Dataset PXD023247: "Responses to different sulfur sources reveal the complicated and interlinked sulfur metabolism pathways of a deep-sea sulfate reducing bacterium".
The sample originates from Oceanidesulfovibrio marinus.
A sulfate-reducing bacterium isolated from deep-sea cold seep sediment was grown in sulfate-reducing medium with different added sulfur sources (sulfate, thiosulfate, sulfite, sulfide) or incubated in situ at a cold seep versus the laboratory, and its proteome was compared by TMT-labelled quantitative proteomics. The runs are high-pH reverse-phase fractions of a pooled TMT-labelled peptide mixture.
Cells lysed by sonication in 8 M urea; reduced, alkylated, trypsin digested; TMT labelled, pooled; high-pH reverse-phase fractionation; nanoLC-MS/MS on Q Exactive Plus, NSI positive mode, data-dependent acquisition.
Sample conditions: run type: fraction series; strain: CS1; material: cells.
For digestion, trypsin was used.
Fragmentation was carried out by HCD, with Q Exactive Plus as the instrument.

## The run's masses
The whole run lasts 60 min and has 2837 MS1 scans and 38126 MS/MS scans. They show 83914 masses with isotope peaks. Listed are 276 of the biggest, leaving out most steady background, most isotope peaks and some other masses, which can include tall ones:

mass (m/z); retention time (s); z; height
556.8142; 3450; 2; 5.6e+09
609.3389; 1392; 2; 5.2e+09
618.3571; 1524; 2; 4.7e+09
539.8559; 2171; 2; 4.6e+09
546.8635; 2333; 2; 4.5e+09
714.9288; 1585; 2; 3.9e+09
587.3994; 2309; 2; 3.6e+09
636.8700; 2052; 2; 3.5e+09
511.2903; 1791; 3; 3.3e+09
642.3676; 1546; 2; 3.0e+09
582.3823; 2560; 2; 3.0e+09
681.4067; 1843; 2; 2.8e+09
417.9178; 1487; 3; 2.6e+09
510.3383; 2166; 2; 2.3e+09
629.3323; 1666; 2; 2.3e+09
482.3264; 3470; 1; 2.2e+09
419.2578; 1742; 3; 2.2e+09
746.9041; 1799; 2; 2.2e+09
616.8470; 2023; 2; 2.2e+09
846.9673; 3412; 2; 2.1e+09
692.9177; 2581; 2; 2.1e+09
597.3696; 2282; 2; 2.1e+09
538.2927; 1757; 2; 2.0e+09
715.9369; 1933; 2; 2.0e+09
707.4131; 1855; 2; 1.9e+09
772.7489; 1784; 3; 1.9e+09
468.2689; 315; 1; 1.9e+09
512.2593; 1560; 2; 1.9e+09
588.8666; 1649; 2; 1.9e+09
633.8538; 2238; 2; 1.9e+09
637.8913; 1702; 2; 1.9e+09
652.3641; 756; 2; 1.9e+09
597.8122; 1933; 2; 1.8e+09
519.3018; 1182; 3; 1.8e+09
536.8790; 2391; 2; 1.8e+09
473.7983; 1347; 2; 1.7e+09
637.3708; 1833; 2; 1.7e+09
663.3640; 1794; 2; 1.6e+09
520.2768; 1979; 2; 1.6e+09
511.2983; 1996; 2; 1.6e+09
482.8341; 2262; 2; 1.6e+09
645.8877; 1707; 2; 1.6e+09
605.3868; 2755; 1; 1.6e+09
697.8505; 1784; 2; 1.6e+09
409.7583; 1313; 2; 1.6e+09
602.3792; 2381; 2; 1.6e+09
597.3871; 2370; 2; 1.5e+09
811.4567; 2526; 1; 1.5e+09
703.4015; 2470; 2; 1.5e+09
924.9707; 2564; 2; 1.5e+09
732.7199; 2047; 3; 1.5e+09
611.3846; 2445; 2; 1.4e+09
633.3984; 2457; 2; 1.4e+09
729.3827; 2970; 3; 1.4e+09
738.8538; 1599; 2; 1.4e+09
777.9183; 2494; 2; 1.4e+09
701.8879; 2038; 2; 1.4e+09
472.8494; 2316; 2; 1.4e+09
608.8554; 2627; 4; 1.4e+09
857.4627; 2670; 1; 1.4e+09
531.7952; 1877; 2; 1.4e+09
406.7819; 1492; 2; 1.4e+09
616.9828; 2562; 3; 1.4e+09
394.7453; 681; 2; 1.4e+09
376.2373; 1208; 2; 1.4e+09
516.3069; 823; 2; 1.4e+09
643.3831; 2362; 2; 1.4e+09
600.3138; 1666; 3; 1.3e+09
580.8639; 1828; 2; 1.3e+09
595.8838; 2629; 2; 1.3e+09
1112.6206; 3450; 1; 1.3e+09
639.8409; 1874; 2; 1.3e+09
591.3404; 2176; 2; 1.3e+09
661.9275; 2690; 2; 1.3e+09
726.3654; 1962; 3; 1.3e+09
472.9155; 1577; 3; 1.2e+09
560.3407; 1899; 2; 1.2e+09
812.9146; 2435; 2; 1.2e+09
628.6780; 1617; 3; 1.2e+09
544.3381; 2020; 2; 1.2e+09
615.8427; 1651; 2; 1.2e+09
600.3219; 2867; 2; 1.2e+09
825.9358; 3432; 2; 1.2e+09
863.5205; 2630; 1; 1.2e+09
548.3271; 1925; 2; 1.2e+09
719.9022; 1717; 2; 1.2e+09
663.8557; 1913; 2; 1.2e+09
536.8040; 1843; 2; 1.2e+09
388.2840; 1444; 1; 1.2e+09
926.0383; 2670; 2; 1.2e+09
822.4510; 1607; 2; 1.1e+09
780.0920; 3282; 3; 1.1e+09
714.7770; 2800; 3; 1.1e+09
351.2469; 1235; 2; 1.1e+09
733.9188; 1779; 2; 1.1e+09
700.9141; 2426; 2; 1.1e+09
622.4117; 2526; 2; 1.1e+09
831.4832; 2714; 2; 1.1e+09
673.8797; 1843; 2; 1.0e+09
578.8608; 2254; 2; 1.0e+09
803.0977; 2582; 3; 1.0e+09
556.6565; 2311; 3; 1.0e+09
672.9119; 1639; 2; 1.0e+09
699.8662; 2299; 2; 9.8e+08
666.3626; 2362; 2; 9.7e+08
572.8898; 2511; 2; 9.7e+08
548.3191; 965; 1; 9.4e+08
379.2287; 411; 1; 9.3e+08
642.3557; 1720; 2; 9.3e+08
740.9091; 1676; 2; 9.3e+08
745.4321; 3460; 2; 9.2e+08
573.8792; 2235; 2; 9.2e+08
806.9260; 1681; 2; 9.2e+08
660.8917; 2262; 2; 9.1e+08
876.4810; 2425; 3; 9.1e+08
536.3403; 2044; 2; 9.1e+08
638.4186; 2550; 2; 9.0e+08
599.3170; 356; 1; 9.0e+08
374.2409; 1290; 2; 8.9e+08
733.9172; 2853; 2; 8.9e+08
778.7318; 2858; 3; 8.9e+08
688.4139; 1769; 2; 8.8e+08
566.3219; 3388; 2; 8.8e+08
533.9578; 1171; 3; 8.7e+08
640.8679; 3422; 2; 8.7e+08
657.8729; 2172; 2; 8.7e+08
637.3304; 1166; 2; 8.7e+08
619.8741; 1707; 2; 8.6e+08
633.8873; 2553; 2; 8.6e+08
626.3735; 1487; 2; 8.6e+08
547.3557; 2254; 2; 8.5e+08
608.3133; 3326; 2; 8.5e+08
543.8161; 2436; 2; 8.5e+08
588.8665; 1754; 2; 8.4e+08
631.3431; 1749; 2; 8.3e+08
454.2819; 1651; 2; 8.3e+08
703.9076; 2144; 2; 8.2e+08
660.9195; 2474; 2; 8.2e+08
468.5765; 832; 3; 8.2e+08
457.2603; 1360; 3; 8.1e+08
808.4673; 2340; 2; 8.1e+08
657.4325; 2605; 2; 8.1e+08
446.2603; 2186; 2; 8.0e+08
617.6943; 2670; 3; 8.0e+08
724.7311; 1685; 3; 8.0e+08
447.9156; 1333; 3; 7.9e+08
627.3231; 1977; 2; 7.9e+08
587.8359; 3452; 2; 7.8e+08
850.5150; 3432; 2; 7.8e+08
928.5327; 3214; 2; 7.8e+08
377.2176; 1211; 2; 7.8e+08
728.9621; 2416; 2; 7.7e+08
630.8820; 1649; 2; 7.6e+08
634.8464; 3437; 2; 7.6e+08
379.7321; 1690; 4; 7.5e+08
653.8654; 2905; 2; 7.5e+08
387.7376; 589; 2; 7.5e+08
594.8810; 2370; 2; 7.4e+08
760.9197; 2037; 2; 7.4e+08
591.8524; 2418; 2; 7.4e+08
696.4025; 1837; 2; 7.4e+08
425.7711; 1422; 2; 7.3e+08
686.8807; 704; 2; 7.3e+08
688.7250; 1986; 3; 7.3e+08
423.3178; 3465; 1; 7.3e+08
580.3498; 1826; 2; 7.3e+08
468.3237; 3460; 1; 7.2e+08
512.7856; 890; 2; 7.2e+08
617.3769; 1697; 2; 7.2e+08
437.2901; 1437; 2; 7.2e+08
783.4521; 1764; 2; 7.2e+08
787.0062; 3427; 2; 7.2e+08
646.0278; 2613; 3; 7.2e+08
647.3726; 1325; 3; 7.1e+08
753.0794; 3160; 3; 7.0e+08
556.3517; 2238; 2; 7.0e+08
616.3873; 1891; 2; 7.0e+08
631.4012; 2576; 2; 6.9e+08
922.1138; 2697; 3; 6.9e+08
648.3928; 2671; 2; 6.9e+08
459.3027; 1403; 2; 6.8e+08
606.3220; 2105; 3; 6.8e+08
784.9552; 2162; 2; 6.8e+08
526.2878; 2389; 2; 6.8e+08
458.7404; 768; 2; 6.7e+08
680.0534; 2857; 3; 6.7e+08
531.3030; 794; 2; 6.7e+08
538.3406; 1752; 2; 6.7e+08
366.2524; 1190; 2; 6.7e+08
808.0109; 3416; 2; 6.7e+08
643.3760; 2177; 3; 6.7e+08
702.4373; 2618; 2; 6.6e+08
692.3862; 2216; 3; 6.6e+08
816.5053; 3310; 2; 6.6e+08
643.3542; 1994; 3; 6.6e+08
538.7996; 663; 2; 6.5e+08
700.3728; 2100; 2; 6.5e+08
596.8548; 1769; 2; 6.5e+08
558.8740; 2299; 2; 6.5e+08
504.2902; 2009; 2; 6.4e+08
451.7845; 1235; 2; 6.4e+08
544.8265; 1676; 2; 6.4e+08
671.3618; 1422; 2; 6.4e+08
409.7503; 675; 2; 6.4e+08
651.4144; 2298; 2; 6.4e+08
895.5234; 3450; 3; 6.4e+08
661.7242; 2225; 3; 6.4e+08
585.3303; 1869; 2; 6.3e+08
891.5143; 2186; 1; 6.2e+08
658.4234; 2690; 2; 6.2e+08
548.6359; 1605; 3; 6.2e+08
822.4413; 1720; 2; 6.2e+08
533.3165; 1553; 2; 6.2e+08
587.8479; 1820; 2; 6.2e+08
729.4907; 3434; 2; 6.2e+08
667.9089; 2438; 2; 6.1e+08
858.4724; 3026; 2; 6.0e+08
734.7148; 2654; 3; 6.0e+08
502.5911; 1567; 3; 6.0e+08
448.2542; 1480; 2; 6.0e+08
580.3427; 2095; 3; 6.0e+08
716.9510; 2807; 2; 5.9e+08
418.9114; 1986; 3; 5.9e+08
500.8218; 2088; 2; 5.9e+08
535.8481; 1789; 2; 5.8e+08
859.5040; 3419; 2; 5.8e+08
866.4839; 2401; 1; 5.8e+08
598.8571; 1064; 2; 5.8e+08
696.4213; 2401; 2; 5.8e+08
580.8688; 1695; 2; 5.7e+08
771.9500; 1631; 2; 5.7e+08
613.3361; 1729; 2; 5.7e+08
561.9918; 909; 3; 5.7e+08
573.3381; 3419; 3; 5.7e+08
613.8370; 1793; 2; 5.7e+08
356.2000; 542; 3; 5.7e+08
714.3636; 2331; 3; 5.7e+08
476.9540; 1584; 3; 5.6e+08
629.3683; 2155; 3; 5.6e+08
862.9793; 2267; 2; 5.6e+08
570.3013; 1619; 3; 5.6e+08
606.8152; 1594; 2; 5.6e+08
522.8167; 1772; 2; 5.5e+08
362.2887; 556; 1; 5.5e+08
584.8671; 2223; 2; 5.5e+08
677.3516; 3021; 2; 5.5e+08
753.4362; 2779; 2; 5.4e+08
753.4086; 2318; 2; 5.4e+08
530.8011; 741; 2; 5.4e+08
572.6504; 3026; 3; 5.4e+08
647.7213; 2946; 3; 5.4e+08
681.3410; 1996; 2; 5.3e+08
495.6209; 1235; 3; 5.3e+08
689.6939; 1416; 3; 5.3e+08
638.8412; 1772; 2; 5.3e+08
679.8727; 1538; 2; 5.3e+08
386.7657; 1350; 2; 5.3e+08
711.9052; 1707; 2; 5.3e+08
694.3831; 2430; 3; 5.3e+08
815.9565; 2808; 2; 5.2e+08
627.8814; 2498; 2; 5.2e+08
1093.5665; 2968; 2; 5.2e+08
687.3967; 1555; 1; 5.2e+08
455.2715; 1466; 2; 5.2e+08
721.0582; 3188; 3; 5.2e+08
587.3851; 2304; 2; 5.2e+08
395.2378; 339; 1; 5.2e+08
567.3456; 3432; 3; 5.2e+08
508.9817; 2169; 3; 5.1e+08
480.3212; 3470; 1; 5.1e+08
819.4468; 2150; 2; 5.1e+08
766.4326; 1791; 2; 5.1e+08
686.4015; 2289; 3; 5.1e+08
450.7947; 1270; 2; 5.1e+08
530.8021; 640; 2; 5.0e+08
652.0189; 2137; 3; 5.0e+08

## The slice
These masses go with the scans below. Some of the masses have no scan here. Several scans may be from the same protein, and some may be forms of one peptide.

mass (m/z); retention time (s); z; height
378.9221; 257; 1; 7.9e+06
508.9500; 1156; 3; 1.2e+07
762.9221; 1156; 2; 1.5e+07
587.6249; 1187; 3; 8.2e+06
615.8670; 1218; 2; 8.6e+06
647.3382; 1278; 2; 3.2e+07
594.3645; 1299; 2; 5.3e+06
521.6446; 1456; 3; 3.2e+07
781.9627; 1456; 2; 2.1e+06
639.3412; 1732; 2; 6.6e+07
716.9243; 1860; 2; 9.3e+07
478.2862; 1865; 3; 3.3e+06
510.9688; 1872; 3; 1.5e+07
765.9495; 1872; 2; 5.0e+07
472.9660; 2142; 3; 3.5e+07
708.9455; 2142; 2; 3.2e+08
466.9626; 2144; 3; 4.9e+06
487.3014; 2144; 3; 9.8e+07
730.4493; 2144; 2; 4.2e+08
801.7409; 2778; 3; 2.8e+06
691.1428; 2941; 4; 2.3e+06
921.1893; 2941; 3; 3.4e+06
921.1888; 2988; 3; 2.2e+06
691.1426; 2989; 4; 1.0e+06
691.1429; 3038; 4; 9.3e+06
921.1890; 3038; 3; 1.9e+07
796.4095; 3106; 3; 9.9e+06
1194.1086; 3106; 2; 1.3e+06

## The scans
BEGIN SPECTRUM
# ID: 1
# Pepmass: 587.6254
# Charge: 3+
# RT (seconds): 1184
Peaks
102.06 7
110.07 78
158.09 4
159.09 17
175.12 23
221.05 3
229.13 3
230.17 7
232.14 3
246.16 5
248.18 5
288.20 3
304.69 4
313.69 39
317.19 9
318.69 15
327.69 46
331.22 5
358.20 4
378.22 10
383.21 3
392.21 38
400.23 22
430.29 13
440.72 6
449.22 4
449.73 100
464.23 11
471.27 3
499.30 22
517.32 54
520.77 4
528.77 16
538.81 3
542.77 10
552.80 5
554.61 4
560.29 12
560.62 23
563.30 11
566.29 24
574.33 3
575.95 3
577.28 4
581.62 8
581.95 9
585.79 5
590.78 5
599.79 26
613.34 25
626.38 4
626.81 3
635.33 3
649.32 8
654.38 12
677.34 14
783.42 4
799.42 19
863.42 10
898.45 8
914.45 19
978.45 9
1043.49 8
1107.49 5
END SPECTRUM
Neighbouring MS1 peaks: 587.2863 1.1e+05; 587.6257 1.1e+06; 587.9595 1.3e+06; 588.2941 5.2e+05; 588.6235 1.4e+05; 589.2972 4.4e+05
Peptide call: [TMT6plex]-TVSHEDWNVM[Oxidation]AAR
Match confidence: confident, 99%
Protein: Uncharacterized protein (E8L03_10300, A0ABX6NFF3)
Identified fragments: imm(E) (102.06); imm(H) (110.07); y1-17 (158.09); imm(W) (159.09); y1 (175.12); y2-17 (229.13); tag ion (230.17); y2 (246.16); y3 (317.19); b4-18^2+ (318.69); b4^2+ (327.69); b1 (331.22); b5-18^2+ (383.21); b5^2+ (392.21); y4-64 (400.23); b2 (430.29); b6-18^2+ (440.72); b6^2+ (449.73); y4 (464.23); y5-64 (499.30); b3 (517.32); b7^2+ (542.77); y5 (563.30); precursor-64^3+ (566.29); precursor-18^3+ (581.62); precursor-17^3+ (581.95); b8-18^2+ (590.78); b8^2+ (599.79); y6-64 (613.34); a4 (626.38); b9^2+ (649.32); b4 (654.38); y6 (677.34); b5 (783.42); y7-64 (799.42); y7 (863.42); b6 (898.45); y8-64 (914.45); y8 (978.45); y9-64 (1043.49); y9 (1107.49)

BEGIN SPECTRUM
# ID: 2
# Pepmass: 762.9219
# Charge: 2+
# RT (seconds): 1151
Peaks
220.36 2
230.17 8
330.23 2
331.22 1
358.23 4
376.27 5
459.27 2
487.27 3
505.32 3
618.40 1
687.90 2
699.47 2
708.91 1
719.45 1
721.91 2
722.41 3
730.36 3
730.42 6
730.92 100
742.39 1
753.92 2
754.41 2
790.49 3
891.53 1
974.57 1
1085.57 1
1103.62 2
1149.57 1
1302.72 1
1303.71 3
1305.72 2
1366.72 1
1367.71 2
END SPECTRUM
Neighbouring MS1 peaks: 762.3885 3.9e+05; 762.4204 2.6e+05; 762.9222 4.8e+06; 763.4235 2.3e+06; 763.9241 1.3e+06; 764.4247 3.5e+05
Peptide call: [TMT6plex]-QEM[Oxidation]TATIEK[TMT6plex]
Match confidence: confident, 99%
Protein: Uncharacterized protein (E8L03_10300, A0ABX6NFF3)
Identified fragments: tag ion (230.17); a1 (330.23); b1 (358.23); y1 (376.27); a2 (459.27); b2 (487.27); y2 (505.32); y3 (618.40); y4 (719.45); precursor-64^2+ (730.92); b5-64 (742.39); precursor-18^2+ (753.92); precursor-17^2+ (754.41); y5 (790.49); y6 (891.53); y7-64 (974.57); b8-64 (1085.57); y8-64 (1103.62); b8 (1149.57)

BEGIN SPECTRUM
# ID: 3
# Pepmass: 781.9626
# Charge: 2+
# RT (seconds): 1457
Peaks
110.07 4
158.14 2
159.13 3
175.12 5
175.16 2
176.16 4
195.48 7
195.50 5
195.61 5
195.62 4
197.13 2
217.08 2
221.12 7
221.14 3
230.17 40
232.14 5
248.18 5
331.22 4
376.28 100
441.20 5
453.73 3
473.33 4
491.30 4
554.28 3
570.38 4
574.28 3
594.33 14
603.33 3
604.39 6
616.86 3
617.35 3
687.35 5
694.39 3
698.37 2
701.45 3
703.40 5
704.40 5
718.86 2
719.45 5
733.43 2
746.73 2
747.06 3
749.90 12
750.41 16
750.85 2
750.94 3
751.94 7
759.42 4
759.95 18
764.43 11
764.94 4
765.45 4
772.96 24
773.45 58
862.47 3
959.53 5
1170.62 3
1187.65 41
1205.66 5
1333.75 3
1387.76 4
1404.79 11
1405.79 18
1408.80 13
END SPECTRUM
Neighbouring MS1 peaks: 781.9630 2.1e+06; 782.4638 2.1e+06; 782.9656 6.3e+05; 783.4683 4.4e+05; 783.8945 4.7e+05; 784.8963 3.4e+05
Peptide call: [TMT6plex]-TTLREELDK[TMT6plex]
Match confidence: confident, 99%
Protein: Uncharacterized protein (E8L03_10300, A0ABX6NFF3)
Identified fragments: tag ion (230.17); b1 (331.22); y1 (376.28); y2 (491.30); b8^2+ (594.33); y3 (604.39); y8^2+ (616.86); b4 (701.45); y4 (733.43); precursor-18^2+ (772.96); precursor-17^2+ (773.45); y5 (862.47); b6 (959.53); b8-17 (1170.62); b8 (1187.65)

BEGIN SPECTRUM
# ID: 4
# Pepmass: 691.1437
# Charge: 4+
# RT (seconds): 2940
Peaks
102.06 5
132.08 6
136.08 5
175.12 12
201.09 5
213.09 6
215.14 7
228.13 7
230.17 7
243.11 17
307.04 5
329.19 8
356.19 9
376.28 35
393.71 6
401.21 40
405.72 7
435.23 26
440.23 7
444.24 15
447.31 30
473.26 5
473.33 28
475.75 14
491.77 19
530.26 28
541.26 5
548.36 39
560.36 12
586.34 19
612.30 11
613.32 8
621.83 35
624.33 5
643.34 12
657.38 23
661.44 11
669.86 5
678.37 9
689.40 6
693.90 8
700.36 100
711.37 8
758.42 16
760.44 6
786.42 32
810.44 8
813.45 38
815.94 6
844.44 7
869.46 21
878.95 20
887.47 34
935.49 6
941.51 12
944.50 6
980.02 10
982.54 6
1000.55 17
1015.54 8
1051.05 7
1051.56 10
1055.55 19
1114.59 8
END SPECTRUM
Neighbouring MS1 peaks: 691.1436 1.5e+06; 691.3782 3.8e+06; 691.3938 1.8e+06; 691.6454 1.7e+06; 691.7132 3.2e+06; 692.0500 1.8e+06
Peptide call: [TMT6plex]-EELDK[TMT6plex]ELAEN[Deamidated]GSIAAALTAK[TMT6plex]
Match confidence: probable, 95%
Protein: Uncharacterized protein (E8L03_10300, A0ABX6NFF3)
Identified fragments: imm(E) (102.06); tag ion (230.17); y1 (376.28); y2 (447.31); y3 (548.36); y4 (661.44); b8^2+ (693.90); b9^2+ (758.42); b10^2+ (815.94); b11^2+ (844.44); b12-18^2+ (878.95); b13-18^2+ (935.49); b13^2+ (944.50); b14^2+ (980.02); b15^2+ (1015.54); b16^2+ (1051.05); b16^2+ iso1 (1051.56)

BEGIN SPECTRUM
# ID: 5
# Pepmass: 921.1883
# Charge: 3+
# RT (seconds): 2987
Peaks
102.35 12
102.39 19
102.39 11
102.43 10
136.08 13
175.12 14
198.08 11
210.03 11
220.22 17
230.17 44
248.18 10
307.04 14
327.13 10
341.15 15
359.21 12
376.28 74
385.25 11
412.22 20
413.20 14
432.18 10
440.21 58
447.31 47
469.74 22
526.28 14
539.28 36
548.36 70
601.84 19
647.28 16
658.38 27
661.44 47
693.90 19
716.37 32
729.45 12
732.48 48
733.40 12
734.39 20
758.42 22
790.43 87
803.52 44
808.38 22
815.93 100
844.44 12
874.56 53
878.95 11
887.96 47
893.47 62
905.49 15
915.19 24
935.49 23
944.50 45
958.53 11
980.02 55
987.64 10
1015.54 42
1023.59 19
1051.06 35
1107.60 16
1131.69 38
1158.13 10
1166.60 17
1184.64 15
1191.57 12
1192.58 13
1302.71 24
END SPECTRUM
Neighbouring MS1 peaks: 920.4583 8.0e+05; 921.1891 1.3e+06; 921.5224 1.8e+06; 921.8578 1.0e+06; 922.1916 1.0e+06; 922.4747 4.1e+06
The same neutral mass as scan 4, at another charge. Recurring here: that scan's b13^2+, b14^2+, b15^2+, b16^2+, y1, y2, y3 and y4.
Peptide call: [TMT6plex]-EELDK[TMT6plex]ELAEN[Deamidated]GSIAAALTAK[TMT6plex]
Match confidence: confident, 99%
Protein: Uncharacterized protein (E8L03_10300, A0ABX6NFF3)
Identified fragments: tag ion (230.17); b1 (359.21); y1 (376.28); y2 (447.31); y3 (548.36); b6^2+ (601.84); b7^2+ (658.38); y4 (661.44); b8^2+ (693.90); b4 (716.37); y5 (732.48); b9^2+ (758.42); y6 (803.52); b10^2+ (815.93); b11^2+ (844.44); y7 (874.56); b12-18^2+ (878.95); b12^2+ (887.96); precursor-18^3+ (915.19); b13-18^2+ (935.49); b13^2+ (944.50); b14^2+ (980.02); y8 (987.64); b15^2+ (1015.54); y16^2+ (1023.59); b16^2+ (1051.06); b17^2+ (1107.60); y10 (1131.69); b18^2+ (1158.13)

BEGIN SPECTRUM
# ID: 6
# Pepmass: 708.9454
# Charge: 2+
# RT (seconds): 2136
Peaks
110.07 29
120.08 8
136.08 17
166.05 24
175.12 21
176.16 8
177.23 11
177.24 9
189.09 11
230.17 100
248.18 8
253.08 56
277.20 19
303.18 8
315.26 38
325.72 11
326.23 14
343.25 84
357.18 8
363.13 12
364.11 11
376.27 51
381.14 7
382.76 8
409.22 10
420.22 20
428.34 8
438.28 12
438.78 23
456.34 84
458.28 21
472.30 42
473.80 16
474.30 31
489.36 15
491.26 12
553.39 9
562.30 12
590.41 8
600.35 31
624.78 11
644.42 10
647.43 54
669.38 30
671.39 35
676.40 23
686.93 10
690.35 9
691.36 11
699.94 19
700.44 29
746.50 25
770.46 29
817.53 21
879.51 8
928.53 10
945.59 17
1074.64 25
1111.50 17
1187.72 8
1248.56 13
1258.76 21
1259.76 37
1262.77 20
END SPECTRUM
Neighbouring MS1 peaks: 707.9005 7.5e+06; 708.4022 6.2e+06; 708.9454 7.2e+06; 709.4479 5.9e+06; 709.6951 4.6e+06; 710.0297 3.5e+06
Peptide call: [TMT6plex]-IEQAVGTLK[TMT6plex]
Match confidence: confident, 99%
Protein: Uncharacterized protein (E8L03_10300, A0ABX6NFF3)
Identified fragments: tag ion (230.17); a1 (315.26); b1 (343.25); y1 (376.27); b2 (472.30); y2 (489.36); y3 (590.41); b3 (600.35); y4 (647.43); b4 (671.39); precursor-18^2+ (699.94); precursor-17^2+ (700.44); y5 (746.50); b5 (770.46); y6 (817.53); b7 (928.53); y7 (945.59); y8 (1074.64)
Another precursor seems to contribute: [TMT6plex]-IDPNPLHGNSTDLDSFR [z=3] - y1 (175.12); y3 (409.22); b2 (458.28); b4 (669.38); b6 (879.51); y10 (1111.50); y11 (1248.56)

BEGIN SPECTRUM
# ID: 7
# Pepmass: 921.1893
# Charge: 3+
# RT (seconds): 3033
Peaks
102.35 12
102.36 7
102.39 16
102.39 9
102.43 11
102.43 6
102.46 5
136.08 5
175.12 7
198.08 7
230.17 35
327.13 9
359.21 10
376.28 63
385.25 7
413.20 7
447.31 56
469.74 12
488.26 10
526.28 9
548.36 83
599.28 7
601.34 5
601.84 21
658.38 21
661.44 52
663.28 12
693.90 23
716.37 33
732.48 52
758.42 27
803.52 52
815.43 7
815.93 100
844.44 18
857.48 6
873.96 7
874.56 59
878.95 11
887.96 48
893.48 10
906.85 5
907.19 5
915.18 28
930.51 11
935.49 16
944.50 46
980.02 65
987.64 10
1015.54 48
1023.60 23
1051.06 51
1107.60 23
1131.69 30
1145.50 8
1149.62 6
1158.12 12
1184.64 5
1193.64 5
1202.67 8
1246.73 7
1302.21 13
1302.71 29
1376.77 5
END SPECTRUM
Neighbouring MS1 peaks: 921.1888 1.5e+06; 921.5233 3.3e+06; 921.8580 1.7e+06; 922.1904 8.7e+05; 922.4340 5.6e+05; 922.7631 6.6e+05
The same neutral mass as scan 4, in a different charge state, but 2 min later. Recurring here: scan 4's b13^2+, b14^2+, b15^2+, b16^2+, y1, y2, y3 and y4.
Peptide call: [TMT6plex]-EELDK[TMT6plex]ELAEN[Deamidated]GSIAAALTAK[TMT6plex]
Match confidence: confident, 99%
Protein: Uncharacterized protein (E8L03_10300, A0ABX6NFF3)
Identified fragments: tag ion (230.17); b1 (359.21); y1 (376.28); y2 (447.31); b2 (488.26); y3 (548.36); b3 (601.34); b6^2+ (601.84); b7^2+ (658.38); y4 (661.44); b8^2+ (693.90); b4 (716.37); y5 (732.48); b9^2+ (758.42); y6 (803.52); b10^2+ (815.93); b11^2+ (844.44); y7 (874.56); b12-18^2+ (878.95); b12^2+ (887.96); precursor-18^3+ (915.18); b13-18^2+ (935.49); b13^2+ (944.50); b14^2+ (980.02); y8 (987.64); b15^2+ (1015.54); y16^2+ (1023.60); b16^2+ (1051.06); b17^2+ (1107.60); y10 (1131.69); b18^2+ (1158.12); b19^2+ (1193.64); b6 (1202.67); y11 (1246.73)

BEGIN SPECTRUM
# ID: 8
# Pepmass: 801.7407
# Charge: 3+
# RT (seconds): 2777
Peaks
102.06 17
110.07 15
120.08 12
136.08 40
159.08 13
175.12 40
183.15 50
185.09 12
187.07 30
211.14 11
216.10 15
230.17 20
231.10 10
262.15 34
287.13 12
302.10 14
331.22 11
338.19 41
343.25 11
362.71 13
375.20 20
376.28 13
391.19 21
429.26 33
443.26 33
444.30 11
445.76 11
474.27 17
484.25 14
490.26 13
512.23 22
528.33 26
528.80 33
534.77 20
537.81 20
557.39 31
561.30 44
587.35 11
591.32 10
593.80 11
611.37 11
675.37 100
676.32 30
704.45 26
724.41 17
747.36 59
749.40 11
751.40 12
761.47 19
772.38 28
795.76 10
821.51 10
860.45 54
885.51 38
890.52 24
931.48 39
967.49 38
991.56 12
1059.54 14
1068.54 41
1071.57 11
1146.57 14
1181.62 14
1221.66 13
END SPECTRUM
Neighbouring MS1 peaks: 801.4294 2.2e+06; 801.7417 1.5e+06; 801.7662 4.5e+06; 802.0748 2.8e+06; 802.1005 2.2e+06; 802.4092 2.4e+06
Peptide call: [TMT6plex]-LGQM[Oxidation]PIGEDASQAIADAVESR
Match confidence: confident, 99%
Protein: Uncharacterized protein (E8L03_10300, A0ABX6NFF3)
Identified fragments: imm(E) (102.06); y1 (175.12); tag ion (230.17); y2 (262.15); internal-ASQ (287.13); internal-GED (302.10); b1 (343.25); y3 (391.19); y4 (490.26); internal-PIGED (512.23); b3 (528.33); y5 (561.30); b4-64 (611.37); b4 (675.37); y6 (676.32); y7 (747.36); b6-64 (821.51); y8 (860.45); b6 (885.51); y9 (931.48); y10 (1059.54); b8 (1071.57); y11 (1146.57)

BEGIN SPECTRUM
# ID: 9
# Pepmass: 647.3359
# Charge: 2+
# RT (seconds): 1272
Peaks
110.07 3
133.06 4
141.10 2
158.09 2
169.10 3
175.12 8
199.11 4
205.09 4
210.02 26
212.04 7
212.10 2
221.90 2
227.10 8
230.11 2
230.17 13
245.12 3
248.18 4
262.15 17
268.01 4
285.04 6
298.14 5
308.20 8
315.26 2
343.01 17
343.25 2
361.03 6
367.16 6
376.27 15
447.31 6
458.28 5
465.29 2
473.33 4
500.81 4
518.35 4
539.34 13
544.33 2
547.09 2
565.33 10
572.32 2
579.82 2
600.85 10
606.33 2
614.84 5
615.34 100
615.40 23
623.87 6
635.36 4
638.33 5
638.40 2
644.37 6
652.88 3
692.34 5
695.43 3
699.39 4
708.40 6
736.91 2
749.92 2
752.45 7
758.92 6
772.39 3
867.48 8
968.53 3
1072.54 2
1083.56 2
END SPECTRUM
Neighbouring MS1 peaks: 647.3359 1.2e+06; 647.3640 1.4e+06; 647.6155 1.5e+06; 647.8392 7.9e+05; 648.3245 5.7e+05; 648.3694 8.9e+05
Peptide call: [TMT6plex]-LDNM[Oxidation]ALESR
Match confidence: probable, 90%
Protein: Uncharacterized protein (E8L03_10300, A0ABX6NFF3)
Identified fragments: y1-17 (158.09); y1 (175.12); tag ion (230.17); y2-17 (245.12); y2 (262.15); a1 (315.26); b1 (343.25); b2 (458.28); a3 (544.33); b3 (572.32); precursor-64^2+ (615.34); precursor-18^2+ (638.33); y7-64 (772.39); b7-64 (968.53)

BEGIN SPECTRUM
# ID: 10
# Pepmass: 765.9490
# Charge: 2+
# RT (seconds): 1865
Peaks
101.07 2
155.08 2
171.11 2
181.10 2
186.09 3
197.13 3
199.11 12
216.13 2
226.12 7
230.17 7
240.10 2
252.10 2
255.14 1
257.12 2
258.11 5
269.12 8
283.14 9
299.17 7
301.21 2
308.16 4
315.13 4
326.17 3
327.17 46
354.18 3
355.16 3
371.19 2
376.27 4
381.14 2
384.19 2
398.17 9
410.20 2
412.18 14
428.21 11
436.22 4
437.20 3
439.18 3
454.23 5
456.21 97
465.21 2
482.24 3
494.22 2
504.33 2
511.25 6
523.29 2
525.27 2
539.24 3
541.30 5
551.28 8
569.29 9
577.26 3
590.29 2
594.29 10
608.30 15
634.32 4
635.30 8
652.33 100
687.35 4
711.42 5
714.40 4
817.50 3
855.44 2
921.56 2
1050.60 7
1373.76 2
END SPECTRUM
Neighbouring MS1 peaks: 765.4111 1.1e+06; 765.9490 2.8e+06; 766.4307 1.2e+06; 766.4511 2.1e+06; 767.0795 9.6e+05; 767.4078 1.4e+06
Peptide call: [TMT6plex]-AGQLDALEQK[TMT6plex]
Match confidence: probable, 90%
Protein: Uncharacterized protein (E8L03_10300, A0ABX6NFF3)
Identified fragments: imm(Q) (101.07); tag ion (230.17); b1 (301.21); y1 (376.27); y2 (504.33); b5 (714.40); y5 (817.50)

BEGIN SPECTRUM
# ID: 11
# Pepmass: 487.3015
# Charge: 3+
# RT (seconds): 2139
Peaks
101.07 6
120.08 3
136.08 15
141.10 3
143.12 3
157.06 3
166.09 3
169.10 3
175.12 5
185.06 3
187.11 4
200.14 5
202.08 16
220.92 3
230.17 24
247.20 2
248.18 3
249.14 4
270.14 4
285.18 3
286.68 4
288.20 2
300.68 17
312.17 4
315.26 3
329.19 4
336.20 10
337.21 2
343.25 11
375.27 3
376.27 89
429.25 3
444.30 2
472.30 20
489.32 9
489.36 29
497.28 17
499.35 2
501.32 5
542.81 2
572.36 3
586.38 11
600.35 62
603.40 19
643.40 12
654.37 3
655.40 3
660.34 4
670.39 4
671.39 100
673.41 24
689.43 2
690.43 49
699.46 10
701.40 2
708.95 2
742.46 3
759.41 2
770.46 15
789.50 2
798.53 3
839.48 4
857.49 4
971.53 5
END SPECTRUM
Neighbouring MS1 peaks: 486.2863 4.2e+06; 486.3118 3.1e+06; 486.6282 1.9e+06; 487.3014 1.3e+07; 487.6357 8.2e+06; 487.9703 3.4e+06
Peptide call: [TMT6plex]-IEQAVSNLK[TMT6plex]
Match confidence: confident, 99%
Protein: Uncharacterized protein (E8L03_10300, A0ABX6NFF3)
Identified fragments: imm(Q) (101.07); internal-VS-18 (169.10); internal-VS (187.11); internal-SN (202.08); tag ion (230.17); a1 (315.26); y4-17^2+ (337.21); b1 (343.25); y1 (376.27); a2 (444.30); b2 (472.30); y2 (489.36); a3 (572.36); y3-17 (586.38); b3 (600.35); y3 (603.40); a4 (643.40); b4-17 (654.37); b4 (671.39); y4-17 (673.41); y4 (690.43); a5 (742.46); b5 (770.46); y5 (789.50); b6-18 (839.48); b6 (857.49); b7 (971.53)

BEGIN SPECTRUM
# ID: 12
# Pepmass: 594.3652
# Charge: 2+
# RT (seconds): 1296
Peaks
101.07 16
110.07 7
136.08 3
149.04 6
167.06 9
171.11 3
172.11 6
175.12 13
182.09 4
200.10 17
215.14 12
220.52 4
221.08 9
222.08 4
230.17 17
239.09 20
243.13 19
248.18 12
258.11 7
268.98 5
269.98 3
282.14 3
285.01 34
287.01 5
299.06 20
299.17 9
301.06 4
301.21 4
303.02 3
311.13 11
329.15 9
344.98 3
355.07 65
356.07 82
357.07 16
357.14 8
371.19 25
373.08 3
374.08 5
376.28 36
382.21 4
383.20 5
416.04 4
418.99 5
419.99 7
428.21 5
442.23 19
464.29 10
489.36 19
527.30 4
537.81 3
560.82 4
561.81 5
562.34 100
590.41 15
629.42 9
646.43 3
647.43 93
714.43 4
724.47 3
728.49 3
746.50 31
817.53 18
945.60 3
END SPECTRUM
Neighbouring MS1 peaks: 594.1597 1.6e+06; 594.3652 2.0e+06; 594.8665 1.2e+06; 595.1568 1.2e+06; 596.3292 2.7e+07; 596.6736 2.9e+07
Compared with scan 6, the neutral mass is about 229.16 Da lighter. Recurring here: that scan's y1, y2, y3, y4, y5, y6 and y7. Shifted by that mass: that scan's b2 to 243.13, b3 to 371.19, b4 to 442.23.
Peptide call: IEQAVGTLK[TMT6plex]
Match confidence: confident, 99%
Protein: Uncharacterized protein (E8L03_10300, A0ABX6NFF3)
Identified fragments: imm(Q) (101.07); a2 (215.14); tag ion (230.17); b2 (243.13); internal-QAV (299.17); internal-EQA-18 (311.13); internal-EQA (329.15); b3 (371.19); y1 (376.28); internal-EQAV (428.21); b4 (442.23); y7-18^2+ (464.29); y2 (489.36); y3 (590.41); y4-18 (629.42); y4 (647.43); y5-18 (728.49); y5 (746.50); y6 (817.53); y7 (945.60)

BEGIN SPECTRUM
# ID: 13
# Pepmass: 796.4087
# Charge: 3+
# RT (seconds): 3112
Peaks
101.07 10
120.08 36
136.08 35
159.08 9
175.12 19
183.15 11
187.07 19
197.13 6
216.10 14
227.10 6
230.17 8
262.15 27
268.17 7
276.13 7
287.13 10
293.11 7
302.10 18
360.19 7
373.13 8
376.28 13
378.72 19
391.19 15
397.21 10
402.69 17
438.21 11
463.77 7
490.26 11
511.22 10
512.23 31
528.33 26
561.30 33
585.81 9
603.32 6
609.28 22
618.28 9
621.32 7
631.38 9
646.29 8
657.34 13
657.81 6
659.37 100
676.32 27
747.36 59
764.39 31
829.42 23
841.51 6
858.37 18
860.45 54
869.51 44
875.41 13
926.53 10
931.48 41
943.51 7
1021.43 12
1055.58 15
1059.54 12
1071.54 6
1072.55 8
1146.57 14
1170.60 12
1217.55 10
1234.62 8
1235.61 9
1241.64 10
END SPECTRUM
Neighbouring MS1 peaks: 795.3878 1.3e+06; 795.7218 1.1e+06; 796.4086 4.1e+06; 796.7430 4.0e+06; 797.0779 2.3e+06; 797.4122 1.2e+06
Relative to scan 8, this peptide measures about 16.00 Da lighter. The peaks in common include that scan's y4, y5, y6, y7, y8, y9, y10 and y11. Shifted by that mass: that scan's b4 to 659.37, b6 to 869.51, b8 to 1055.58.
Peptide call: [TMT6plex]-LGQMPIGEDASQAIADAVESR
Match confidence: confident, 99%
Protein: Uncharacterized protein (E8L03_10300, A0ABX6NFF3)
Identified fragments: imm(Q) (101.07); internal-AS (159.08); y1 (175.12); internal-GE (187.07); internal-SQ (216.10); tag ion (230.17); y2 (262.15); internal-PIG (268.17); internal-ASQ (287.13); internal-GED (302.10); internal-GEDA (373.13); y3 (391.19); internal-PIGE (397.21); y4 (490.26); internal-PIGED (512.23); b3 (528.33); y5 (561.30); a4 (631.38); b4 (659.37); y6 (676.32); y7 (747.36); a6 (841.51); y8 (860.45); b6 (869.51); b7 (926.53); y9 (931.48); b8 (1055.58); y10 (1059.54); y11 (1146.57); b9 (1170.60); b10 (1241.64)
Another precursor seems to contribute: [TMT6plex]-SPQDM[Oxidation]AFQYELPEWLER [z=3] - y4 (603.32); b4 (657.34); y6 (829.42); b6 (875.41); y8 (1071.54); y9 (1234.62)

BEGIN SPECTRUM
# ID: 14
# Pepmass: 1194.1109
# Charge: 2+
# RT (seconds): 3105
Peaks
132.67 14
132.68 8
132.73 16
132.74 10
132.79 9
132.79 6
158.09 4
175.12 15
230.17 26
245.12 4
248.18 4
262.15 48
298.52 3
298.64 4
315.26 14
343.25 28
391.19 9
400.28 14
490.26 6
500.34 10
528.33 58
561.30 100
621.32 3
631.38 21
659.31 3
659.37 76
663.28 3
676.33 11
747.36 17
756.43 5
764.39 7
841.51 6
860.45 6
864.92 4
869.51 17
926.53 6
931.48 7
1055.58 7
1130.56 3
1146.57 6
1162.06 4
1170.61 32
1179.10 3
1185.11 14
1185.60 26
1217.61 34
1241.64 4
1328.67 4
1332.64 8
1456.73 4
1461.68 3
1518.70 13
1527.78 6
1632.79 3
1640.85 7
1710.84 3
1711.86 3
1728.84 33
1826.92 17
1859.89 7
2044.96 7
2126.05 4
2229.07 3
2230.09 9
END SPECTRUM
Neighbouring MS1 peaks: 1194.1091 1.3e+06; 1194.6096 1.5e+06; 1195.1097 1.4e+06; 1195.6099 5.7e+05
The same neutral mass as scan 13, in a different charge state and at about the same time. Recurring here: scan 13's y3, y4, y5, y6, y7, y8, y9 and y11.
Peptide call: [TMT6plex]-LGQMPIGEDASQAIADAVESR
Match confidence: confident, 99%
Protein: Uncharacterized protein (E8L03_10300, A0ABX6NFF3)
Identified fragments: y1-17 (158.09); y1 (175.12); tag ion (230.17); y2-17 (245.12); y2 (262.15); a1 (315.26); b1 (343.25); y3 (391.19); b2 (400.28); y4 (490.26); a3 (500.34); b3 (528.33); y5 (561.30); a4 (631.38); b4 (659.37); y6 (676.33); y7 (747.36); b5 (756.43); a6 (841.51); y8 (860.45); y17^2+ (864.92); b6 (869.51); b7 (926.53); y9 (931.48); b8 (1055.58); y11 (1146.57); b9 (1170.61); precursor-18^2+ (1185.11); precursor-17^2+ (1185.60); y12 (1217.61); b10 (1241.64); b11 (1328.67); y13 (1332.64); b12 (1456.73); y14 (1461.68); y15 (1518.70); b13 (1527.78); b14 (1640.85); y17 (1728.84); b16 (1826.92); y18 (1859.89); y20 (2044.96); b19 (2126.05)

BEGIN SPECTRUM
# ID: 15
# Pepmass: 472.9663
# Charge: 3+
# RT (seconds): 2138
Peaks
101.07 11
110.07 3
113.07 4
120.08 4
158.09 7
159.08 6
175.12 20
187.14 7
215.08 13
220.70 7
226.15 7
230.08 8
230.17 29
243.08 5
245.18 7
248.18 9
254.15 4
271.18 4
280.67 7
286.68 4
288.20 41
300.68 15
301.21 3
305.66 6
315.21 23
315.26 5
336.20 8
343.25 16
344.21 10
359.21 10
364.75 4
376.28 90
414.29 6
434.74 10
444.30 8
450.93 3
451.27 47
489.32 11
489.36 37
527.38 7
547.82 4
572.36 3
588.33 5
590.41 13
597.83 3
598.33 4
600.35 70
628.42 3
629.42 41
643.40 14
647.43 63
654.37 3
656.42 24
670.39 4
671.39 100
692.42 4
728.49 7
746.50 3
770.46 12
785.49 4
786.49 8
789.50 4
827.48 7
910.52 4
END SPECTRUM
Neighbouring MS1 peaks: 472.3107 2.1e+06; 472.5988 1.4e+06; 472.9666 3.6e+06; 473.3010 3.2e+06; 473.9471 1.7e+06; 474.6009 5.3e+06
Same neutral mass as scan 6, in a different charge state and at about the same time. Shared peaks include that scan's b3, b4, b5, y1, y2, y3, y4 and y5.
Peptide call: [TMT6plex]-IEQAVGTLK[TMT6plex]
Match confidence: confident, 99%
Protein: Uncharacterized protein (E8L03_10300, A0ABX6NFF3)
Identified fragments: imm(Q) (101.07); internal-GT (159.08); tag ion (230.17); y2^2+ (245.18); y4-18^2+ (315.21); a1 (315.26); b1 (343.25); y5-18^2+ (364.75); y1 (376.28); a2 (444.30); y2 (489.36); a3 (572.36); y3 (590.41); b3 (600.35); y4-18 (629.42); a4 (643.40); y4 (647.43); b4-17 (654.37); b4 (671.39); y5-18 (728.49); y5 (746.50); b5 (770.46); b6 (827.48); b7-18 (910.52)

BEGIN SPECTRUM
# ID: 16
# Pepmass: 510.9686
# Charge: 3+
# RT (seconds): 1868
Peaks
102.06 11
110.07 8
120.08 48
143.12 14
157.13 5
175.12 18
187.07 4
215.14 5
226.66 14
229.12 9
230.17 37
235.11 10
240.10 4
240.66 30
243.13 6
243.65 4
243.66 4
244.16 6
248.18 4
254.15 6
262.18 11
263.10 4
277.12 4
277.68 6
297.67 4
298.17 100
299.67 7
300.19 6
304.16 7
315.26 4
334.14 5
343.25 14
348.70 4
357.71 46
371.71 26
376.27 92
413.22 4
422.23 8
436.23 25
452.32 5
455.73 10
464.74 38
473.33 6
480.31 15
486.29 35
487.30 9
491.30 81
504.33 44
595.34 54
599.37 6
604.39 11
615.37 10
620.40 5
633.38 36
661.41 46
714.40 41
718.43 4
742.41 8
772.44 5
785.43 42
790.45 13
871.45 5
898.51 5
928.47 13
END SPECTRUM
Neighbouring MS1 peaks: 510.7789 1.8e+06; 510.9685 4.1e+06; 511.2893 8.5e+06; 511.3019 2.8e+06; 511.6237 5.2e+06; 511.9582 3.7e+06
Same neutral mass as scan 10, in a different charge state and at about the same time. The peaks in common include that scan's b5, y1 and y2.
Peptide call: [TMT6plex]-AGQLDALEQK[TMT6plex]
Match confidence: confident, 99%
Protein: Uncharacterized protein (E8L03_10300, A0ABX6NFF3)
Identified fragments: imm(E) (102.06); tag ion (230.17); y2-17^2+ (244.16); y1 (376.27); b3 (486.29); y2-17 (487.30); y2 (504.33); b4 (599.37); y3-18 (615.37); y3 (633.38); b5 (714.40); b6 (785.43); b7 (898.51)
Another precursor seems to contribute: [TMT6plex]-IHDFEGIDK[TMT6plex] [z=3] - b2 (480.31); y2 (491.30); b3 (595.34); y3 (604.39); y4 (661.41); b4 (742.41); y5 (790.45); b5 (871.45); b6 (928.47)

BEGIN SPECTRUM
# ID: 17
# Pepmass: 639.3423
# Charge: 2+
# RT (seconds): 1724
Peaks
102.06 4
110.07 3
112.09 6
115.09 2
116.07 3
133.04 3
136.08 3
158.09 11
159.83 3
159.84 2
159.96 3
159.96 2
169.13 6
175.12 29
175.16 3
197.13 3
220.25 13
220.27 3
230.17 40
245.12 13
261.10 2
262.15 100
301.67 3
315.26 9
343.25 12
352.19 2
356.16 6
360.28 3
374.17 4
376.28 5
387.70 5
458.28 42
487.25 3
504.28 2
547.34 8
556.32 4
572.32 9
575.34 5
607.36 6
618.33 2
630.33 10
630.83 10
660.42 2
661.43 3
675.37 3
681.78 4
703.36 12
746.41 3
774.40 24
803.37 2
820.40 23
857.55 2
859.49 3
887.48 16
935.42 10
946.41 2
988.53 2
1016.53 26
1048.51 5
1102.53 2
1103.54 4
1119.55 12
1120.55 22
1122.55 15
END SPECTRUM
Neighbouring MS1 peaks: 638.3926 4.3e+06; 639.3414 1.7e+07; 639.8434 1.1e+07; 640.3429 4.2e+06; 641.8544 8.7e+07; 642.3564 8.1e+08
Against scan 9, the neutral mass is about 15.99 Da lighter. Shared peaks include that scan's b1, b2, b3, y1 and y2.
Peptide call: [TMT6plex]-LDNMALESR
Match confidence: confident, 99%
Protein: Uncharacterized protein (E8L03_10300, A0ABX6NFF3)
Identified fragments: imm(E) (102.06); imm(R-17) (112.09); y1-17 (158.09); y1 (175.12); tag ion (230.17); y2-17 (245.12); y2 (262.15); a1 (315.26); b1 (343.25); y3-17 (374.17); b2 (458.28); y4-17 (487.25); y4 (504.28); b3 (572.32); precursor-18^2+ (630.33); precursor-17^2+ (630.83); a4 (675.37); b4 (703.36); a5 (746.41); b5 (774.40); y7-17 (803.37); y7 (820.40); a6 (859.49); b6 (887.48); y8 (935.42); a7 (988.53); b7 (1016.53)

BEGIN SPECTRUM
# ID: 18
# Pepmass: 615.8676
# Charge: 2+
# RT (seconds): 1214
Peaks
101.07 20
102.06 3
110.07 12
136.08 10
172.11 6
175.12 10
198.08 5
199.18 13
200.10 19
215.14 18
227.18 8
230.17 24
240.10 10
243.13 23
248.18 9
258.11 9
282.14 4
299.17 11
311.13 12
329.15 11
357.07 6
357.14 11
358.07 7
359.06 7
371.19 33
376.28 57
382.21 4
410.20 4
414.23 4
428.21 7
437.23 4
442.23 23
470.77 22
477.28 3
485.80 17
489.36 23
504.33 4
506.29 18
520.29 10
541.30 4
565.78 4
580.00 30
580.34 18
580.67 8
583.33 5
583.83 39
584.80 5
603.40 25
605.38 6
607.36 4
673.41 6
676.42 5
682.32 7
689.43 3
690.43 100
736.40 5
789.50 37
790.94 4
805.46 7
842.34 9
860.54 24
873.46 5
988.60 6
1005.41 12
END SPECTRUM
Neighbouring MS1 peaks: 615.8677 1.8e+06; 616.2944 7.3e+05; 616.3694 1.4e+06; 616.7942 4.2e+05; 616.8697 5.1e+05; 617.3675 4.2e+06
Compared with scan 11, the neutral mass is about 229.16 Da lighter. Shared peaks include that scan's y1, y2, y3, y4 and y5. Shifted by that mass: that scan's b2 to 243.13, b3 to 371.19, b4 to 442.23, b5 to 541.30.
Peptide call: IEQAVSNLK[TMT6plex]
Match confidence: confident, 99%
Protein: Uncharacterized protein (E8L03_10300, A0ABX6NFF3)
Identified fragments: imm(Q) (101.07); imm(E) (102.06); internal-QA-28 (172.11); internal-QA (200.10); a2 (215.14); tag ion (230.17); internal-EQ-18 (240.10); b2 (243.13); internal-EQ (258.11); internal-QAV (299.17); internal-EQA-18 (311.13); internal-EQA (329.15); b3 (371.19); y1 (376.28); a4 (414.23); internal-EQAV (428.21); b4 (442.23); y7-18^2+ (485.80); y2 (489.36); b5 (541.30); y3 (603.40); y4-17 (673.41); y4 (690.43); y5 (789.50); y6 (860.54); y7 (988.60)

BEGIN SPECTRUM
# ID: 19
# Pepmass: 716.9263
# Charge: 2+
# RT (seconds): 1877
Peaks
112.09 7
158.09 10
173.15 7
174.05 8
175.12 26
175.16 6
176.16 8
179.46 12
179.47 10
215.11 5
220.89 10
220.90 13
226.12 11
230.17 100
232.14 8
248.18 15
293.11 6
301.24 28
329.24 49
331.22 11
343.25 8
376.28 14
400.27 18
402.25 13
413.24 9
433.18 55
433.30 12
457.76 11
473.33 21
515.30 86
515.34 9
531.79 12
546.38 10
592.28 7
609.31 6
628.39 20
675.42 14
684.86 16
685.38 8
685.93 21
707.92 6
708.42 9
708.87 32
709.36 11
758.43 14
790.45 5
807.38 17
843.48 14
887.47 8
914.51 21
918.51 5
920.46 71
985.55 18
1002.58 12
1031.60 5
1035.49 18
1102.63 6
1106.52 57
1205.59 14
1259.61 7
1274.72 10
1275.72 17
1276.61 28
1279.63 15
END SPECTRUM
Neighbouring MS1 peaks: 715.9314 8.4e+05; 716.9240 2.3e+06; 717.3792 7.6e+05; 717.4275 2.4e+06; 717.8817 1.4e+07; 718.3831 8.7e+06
Peptide call: [TMT6plex]-TALQDELGK[TMT6plex]
Match confidence: probable, 90%
Protein: Uncharacterized protein (E8L03_10300, A0ABX6NFF3)
Identified fragments: tag ion (230.17); b1 (331.22); y1 (376.28); b2 (402.25); y2 (433.30); b3 (515.34); y3 (546.38); y4 (675.42); precursor-18^2+ (707.92); precursor-17^2+ (708.42); b5 (758.43); y5 (790.45); b6 (887.47); y6 (918.51); y7 (1031.60); y8 (1102.63)

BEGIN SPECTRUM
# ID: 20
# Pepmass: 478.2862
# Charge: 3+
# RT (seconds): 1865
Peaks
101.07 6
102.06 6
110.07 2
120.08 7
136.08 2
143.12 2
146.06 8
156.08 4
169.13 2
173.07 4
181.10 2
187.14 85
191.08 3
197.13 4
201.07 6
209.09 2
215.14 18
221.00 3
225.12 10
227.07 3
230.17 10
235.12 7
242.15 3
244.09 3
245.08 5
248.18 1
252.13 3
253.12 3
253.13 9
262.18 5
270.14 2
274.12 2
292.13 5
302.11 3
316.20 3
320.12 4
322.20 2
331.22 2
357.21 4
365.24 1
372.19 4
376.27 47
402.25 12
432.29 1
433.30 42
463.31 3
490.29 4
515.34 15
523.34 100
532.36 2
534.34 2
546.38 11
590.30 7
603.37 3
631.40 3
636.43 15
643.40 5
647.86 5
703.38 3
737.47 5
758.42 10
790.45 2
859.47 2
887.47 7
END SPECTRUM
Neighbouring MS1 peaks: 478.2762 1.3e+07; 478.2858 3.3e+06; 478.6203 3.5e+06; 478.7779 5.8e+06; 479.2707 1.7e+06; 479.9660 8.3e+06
Same neutral mass as scan 19, at another charge and at about the same time. Shared peaks include scan 19's b2, b3, b5, b6, y1, y2, y3 and y5.
Peptide call: [TMT6plex]-TALQDELGK[TMT6plex]
Match confidence: confident, 99%
Protein: Uncharacterized protein (E8L03_10300, A0ABX6NFF3)
Identified fragments: imm(Q) (101.07); imm(E) (102.06); tag ion (230.17); b1 (331.22); y1 (376.27); b2 (402.25); y2 (433.30); b3 (515.34); y3 (546.38); b4 (643.40); b5 (758.42); y5 (790.45); a6 (859.47); b6 (887.47)

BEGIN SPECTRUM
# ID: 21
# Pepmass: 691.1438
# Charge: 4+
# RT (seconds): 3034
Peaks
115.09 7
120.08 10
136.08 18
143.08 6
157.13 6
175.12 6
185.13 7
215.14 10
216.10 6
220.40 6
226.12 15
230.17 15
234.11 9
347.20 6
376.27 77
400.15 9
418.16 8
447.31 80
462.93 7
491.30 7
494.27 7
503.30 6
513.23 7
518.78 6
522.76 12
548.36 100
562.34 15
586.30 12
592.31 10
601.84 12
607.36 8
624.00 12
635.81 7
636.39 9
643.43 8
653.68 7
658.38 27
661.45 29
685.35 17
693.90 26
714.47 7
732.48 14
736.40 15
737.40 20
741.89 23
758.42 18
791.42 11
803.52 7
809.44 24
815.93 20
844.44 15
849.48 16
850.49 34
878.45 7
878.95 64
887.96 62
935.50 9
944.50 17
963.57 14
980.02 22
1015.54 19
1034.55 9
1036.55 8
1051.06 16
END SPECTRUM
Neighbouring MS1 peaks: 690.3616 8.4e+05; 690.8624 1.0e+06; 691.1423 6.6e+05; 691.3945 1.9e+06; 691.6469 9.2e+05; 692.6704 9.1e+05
The same neutral mass as scan 7, at another charge and at about the same time. Shared peaks include that scan's b15^2+, b16^2+, y1, y2, y3, y4, y5 and y6.
Peptide call: [TMT6plex]-EELDK[TMT6plex]ELAEN[Deamidated]GSIAAALTAK[TMT6plex]
Match confidence: confident, 98%
Protein: Uncharacterized protein (E8L03_10300, A0ABX6NFF3)
Identified fragments: internal-AA-28 (115.09); internal-AA (143.08); internal-LA-28 (157.13); internal-LA (185.13); internal-LT (215.14); tag ion (230.17); y1 (376.27); y2 (447.31); y3 (548.36); b6^2+ (601.84); y4-18 (643.43); b7^2+ (658.38); y4 (661.45); b8^2+ (693.90); y5-18 (714.47); y5 (732.48); b9^2+ (758.42); y6 (803.52); b10^2+ (815.93); b11^2+ (844.44); b12-18^2+ (878.95); b12^2+ (887.96); b13-18^2+ (935.50); b13^2+ (944.50); b14^2+ (980.02); b15^2+ (1015.54); b16^2+ (1051.06)

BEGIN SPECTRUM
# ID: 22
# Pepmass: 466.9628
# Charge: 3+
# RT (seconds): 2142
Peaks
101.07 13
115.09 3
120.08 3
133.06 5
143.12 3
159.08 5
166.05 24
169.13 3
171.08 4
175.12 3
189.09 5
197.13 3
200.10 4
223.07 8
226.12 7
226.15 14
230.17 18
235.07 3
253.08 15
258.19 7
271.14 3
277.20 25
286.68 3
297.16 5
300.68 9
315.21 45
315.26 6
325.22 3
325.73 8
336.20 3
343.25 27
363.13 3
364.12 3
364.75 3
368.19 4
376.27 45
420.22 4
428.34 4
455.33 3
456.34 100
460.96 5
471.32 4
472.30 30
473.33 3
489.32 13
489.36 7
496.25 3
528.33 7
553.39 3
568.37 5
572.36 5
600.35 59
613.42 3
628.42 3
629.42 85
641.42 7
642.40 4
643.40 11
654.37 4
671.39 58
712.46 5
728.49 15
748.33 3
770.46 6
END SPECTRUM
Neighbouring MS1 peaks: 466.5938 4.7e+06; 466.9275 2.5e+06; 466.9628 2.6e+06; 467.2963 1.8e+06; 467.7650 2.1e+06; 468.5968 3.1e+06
Against scan 6, this peptide measures about 18.01 Da lighter. The peaks in common include that scan's b1, b2, b3, b4, b5, y1 and y2. Moved by the same mass: that scan's y4 to 629.42, y5 to 728.49.
Peptide call: [TMT6plex]-IEQAVGT[Dehydrated]LK[TMT6plex]
Match confidence: probable, 90%
Protein: Uncharacterized protein (E8L03_10300, A0ABX6NFF3)
Identified fragments: imm(Q) (101.07); internal-T[Dehydrated]L-28 (169.13); internal-T[Dehydrated]L (197.13); internal-QA (200.10); tag ion (230.17); y4^2+ (315.21); a1 (315.26); b1 (343.25); y5^2+ (364.75); y1 (376.27); precursor-18^3+ (460.96); b2 (472.30); y2 (489.36); a3 (572.36); b3 (600.35); y4 (629.42); a4 (643.40); b4-17 (654.37); b4 (671.39); y5 (728.49); b5 (770.46)

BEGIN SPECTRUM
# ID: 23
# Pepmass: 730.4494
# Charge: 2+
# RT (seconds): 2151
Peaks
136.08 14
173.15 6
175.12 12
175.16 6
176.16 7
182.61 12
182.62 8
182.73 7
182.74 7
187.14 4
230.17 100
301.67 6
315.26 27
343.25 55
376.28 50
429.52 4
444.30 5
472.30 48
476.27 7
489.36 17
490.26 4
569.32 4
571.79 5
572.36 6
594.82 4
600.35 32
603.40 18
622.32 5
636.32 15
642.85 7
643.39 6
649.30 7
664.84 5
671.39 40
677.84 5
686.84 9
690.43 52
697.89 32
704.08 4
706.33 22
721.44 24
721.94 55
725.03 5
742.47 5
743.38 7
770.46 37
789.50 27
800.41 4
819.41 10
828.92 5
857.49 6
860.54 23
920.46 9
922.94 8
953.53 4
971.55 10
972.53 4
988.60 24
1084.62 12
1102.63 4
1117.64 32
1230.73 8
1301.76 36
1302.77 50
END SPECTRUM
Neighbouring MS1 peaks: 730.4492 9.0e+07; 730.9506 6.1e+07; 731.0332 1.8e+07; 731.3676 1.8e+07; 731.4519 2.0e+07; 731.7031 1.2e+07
Same neutral mass as scan 11, at another charge and at about the same time. Shared peaks include that scan's b4, b5, b6, y1, y2, y3, y4 and y5.
Peptide call: [TMT6plex]-IEQAVSNLK[TMT6plex]
Match confidence: confident, 99%
Protein: Uncharacterized protein (E8L03_10300, A0ABX6NFF3)
Identified fragments: tag ion (230.17); a1 (315.26); b1 (343.25); y1 (376.28); a2 (444.30); b2 (472.30); y2 (489.36); a3 (572.36); b3 (600.35); y3 (603.40); a4 (643.39); b4 (671.39); y4 (690.43); precursor-18^2+ (721.44); precursor-17^2+ (721.94); a5 (742.47); b5 (770.46); y5 (789.50); b6 (857.49); y6 (860.54); b7-18 (953.53); y7 (988.60); b8 (1084.62); y8 (1117.64)

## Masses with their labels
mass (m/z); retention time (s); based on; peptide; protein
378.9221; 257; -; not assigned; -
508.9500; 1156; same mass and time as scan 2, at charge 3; [TMT6plex]-QEM[Oxidation]TATIEK[TMT6plex]; Uncharacterized protein (A0ABX6NFF3)
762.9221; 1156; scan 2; [TMT6plex]-QEM[Oxidation]TATIEK[TMT6plex]; Uncharacterized protein (A0ABX6NFF3)
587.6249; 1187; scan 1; [TMT6plex]-TVSHEDWNVM[Oxidation]AAR; Uncharacterized protein (A0ABX6NFF3)
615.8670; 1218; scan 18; IEQAVSNLK[TMT6plex]; Uncharacterized protein (A0ABX6NFF3)
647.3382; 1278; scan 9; [TMT6plex]-LDNM[Oxidation]ALESR; Uncharacterized protein (A0ABX6NFF3)
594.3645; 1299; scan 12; IEQAVGTLK[TMT6plex]; Uncharacterized protein (A0ABX6NFF3)
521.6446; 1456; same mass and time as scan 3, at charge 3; [TMT6plex]-TTLREELDK[TMT6plex]; Uncharacterized protein (A0ABX6NFF3)
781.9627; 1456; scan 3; [TMT6plex]-TTLREELDK[TMT6plex]; Uncharacterized protein (A0ABX6NFF3)
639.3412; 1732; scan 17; [TMT6plex]-LDNMALESR; Uncharacterized protein (A0ABX6NFF3)
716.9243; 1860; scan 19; [TMT6plex]-TALQDELGK[TMT6plex]; Uncharacterized protein (A0ABX6NFF3)
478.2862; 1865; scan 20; [TMT6plex]-TALQDELGK[TMT6plex]; Uncharacterized protein (A0ABX6NFF3)
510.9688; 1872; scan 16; [TMT6plex]-AGQLDALEQK[TMT6plex]; Uncharacterized protein (A0ABX6NFF3)
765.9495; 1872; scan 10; [TMT6plex]-AGQLDALEQK[TMT6plex]; Uncharacterized protein (A0ABX6NFF3)
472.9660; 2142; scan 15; [TMT6plex]-IEQAVGTLK[TMT6plex]; Uncharacterized protein (A0ABX6NFF3)
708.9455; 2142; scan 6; [TMT6plex]-IEQAVGTLK[TMT6plex]; Uncharacterized protein (A0ABX6NFF3)
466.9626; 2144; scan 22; [TMT6plex]-IEQAVGT[Dehydrated]LK[TMT6plex]; Uncharacterized protein (A0ABX6NFF3)
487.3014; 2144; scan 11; [TMT6plex]-IEQAVSNLK[TMT6plex]; Uncharacterized protein (A0ABX6NFF3)
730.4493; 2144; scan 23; [TMT6plex]-IEQAVSNLK[TMT6plex]; Uncharacterized protein (A0ABX6NFF3)
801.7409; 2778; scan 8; [TMT6plex]-LGQM[Oxidation]PIGEDASQAIADAVESR; Uncharacterized protein (A0ABX6NFF3)
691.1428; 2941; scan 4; [TMT6plex]-EELDK[TMT6plex]ELAEN[Deamidated]GSIAAALTAK[TMT6plex]; Uncharacterized protein (A0ABX6NFF3)
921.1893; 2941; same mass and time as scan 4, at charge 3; [TMT6plex]-EELDK[TMT6plex]ELAEN[Deamidated]GSIAAALTAK[TMT6plex]; Uncharacterized protein (A0ABX6NFF3)
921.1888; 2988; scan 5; [TMT6plex]-EELDK[TMT6plex]ELAEN[Deamidated]GSIAAALTAK[TMT6plex]; Uncharacterized protein (A0ABX6NFF3)
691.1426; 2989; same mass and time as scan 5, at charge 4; [TMT6plex]-EELDK[TMT6plex]ELAEN[Deamidated]GSIAAALTAK[TMT6plex]; Uncharacterized protein (A0ABX6NFF3)
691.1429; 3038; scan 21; [TMT6plex]-EELDK[TMT6plex]ELAEN[Deamidated]GSIAAALTAK[TMT6plex]; Uncharacterized protein (A0ABX6NFF3)
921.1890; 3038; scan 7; [TMT6plex]-EELDK[TMT6plex]ELAEN[Deamidated]GSIAAALTAK[TMT6plex]; Uncharacterized protein (A0ABX6NFF3)
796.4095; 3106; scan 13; [TMT6plex]-LGQMPIGEDASQAIADAVESR; Uncharacterized protein (A0ABX6NFF3)
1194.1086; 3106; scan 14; [TMT6plex]-LGQMPIGEDASQAIADAVESR; Uncharacterized protein (A0ABX6NFF3)

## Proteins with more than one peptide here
- Scans 1, 2, 3, 4, 5, 6, 7, 8, 9, 10, 11, 12, 13, 14, 15, 16, 17, 18, 19, 20, 21, 22 and 23: 10 peptides of Uncharacterized protein (E8L03_10300, A0ABX6NFF3). These scans cover residues 674-683, 740-748, 781-804, 870-878, 1042-1050, 1075-1083, 1245-1265, 1303-1315 and 1318-1326 of its 1347 residues.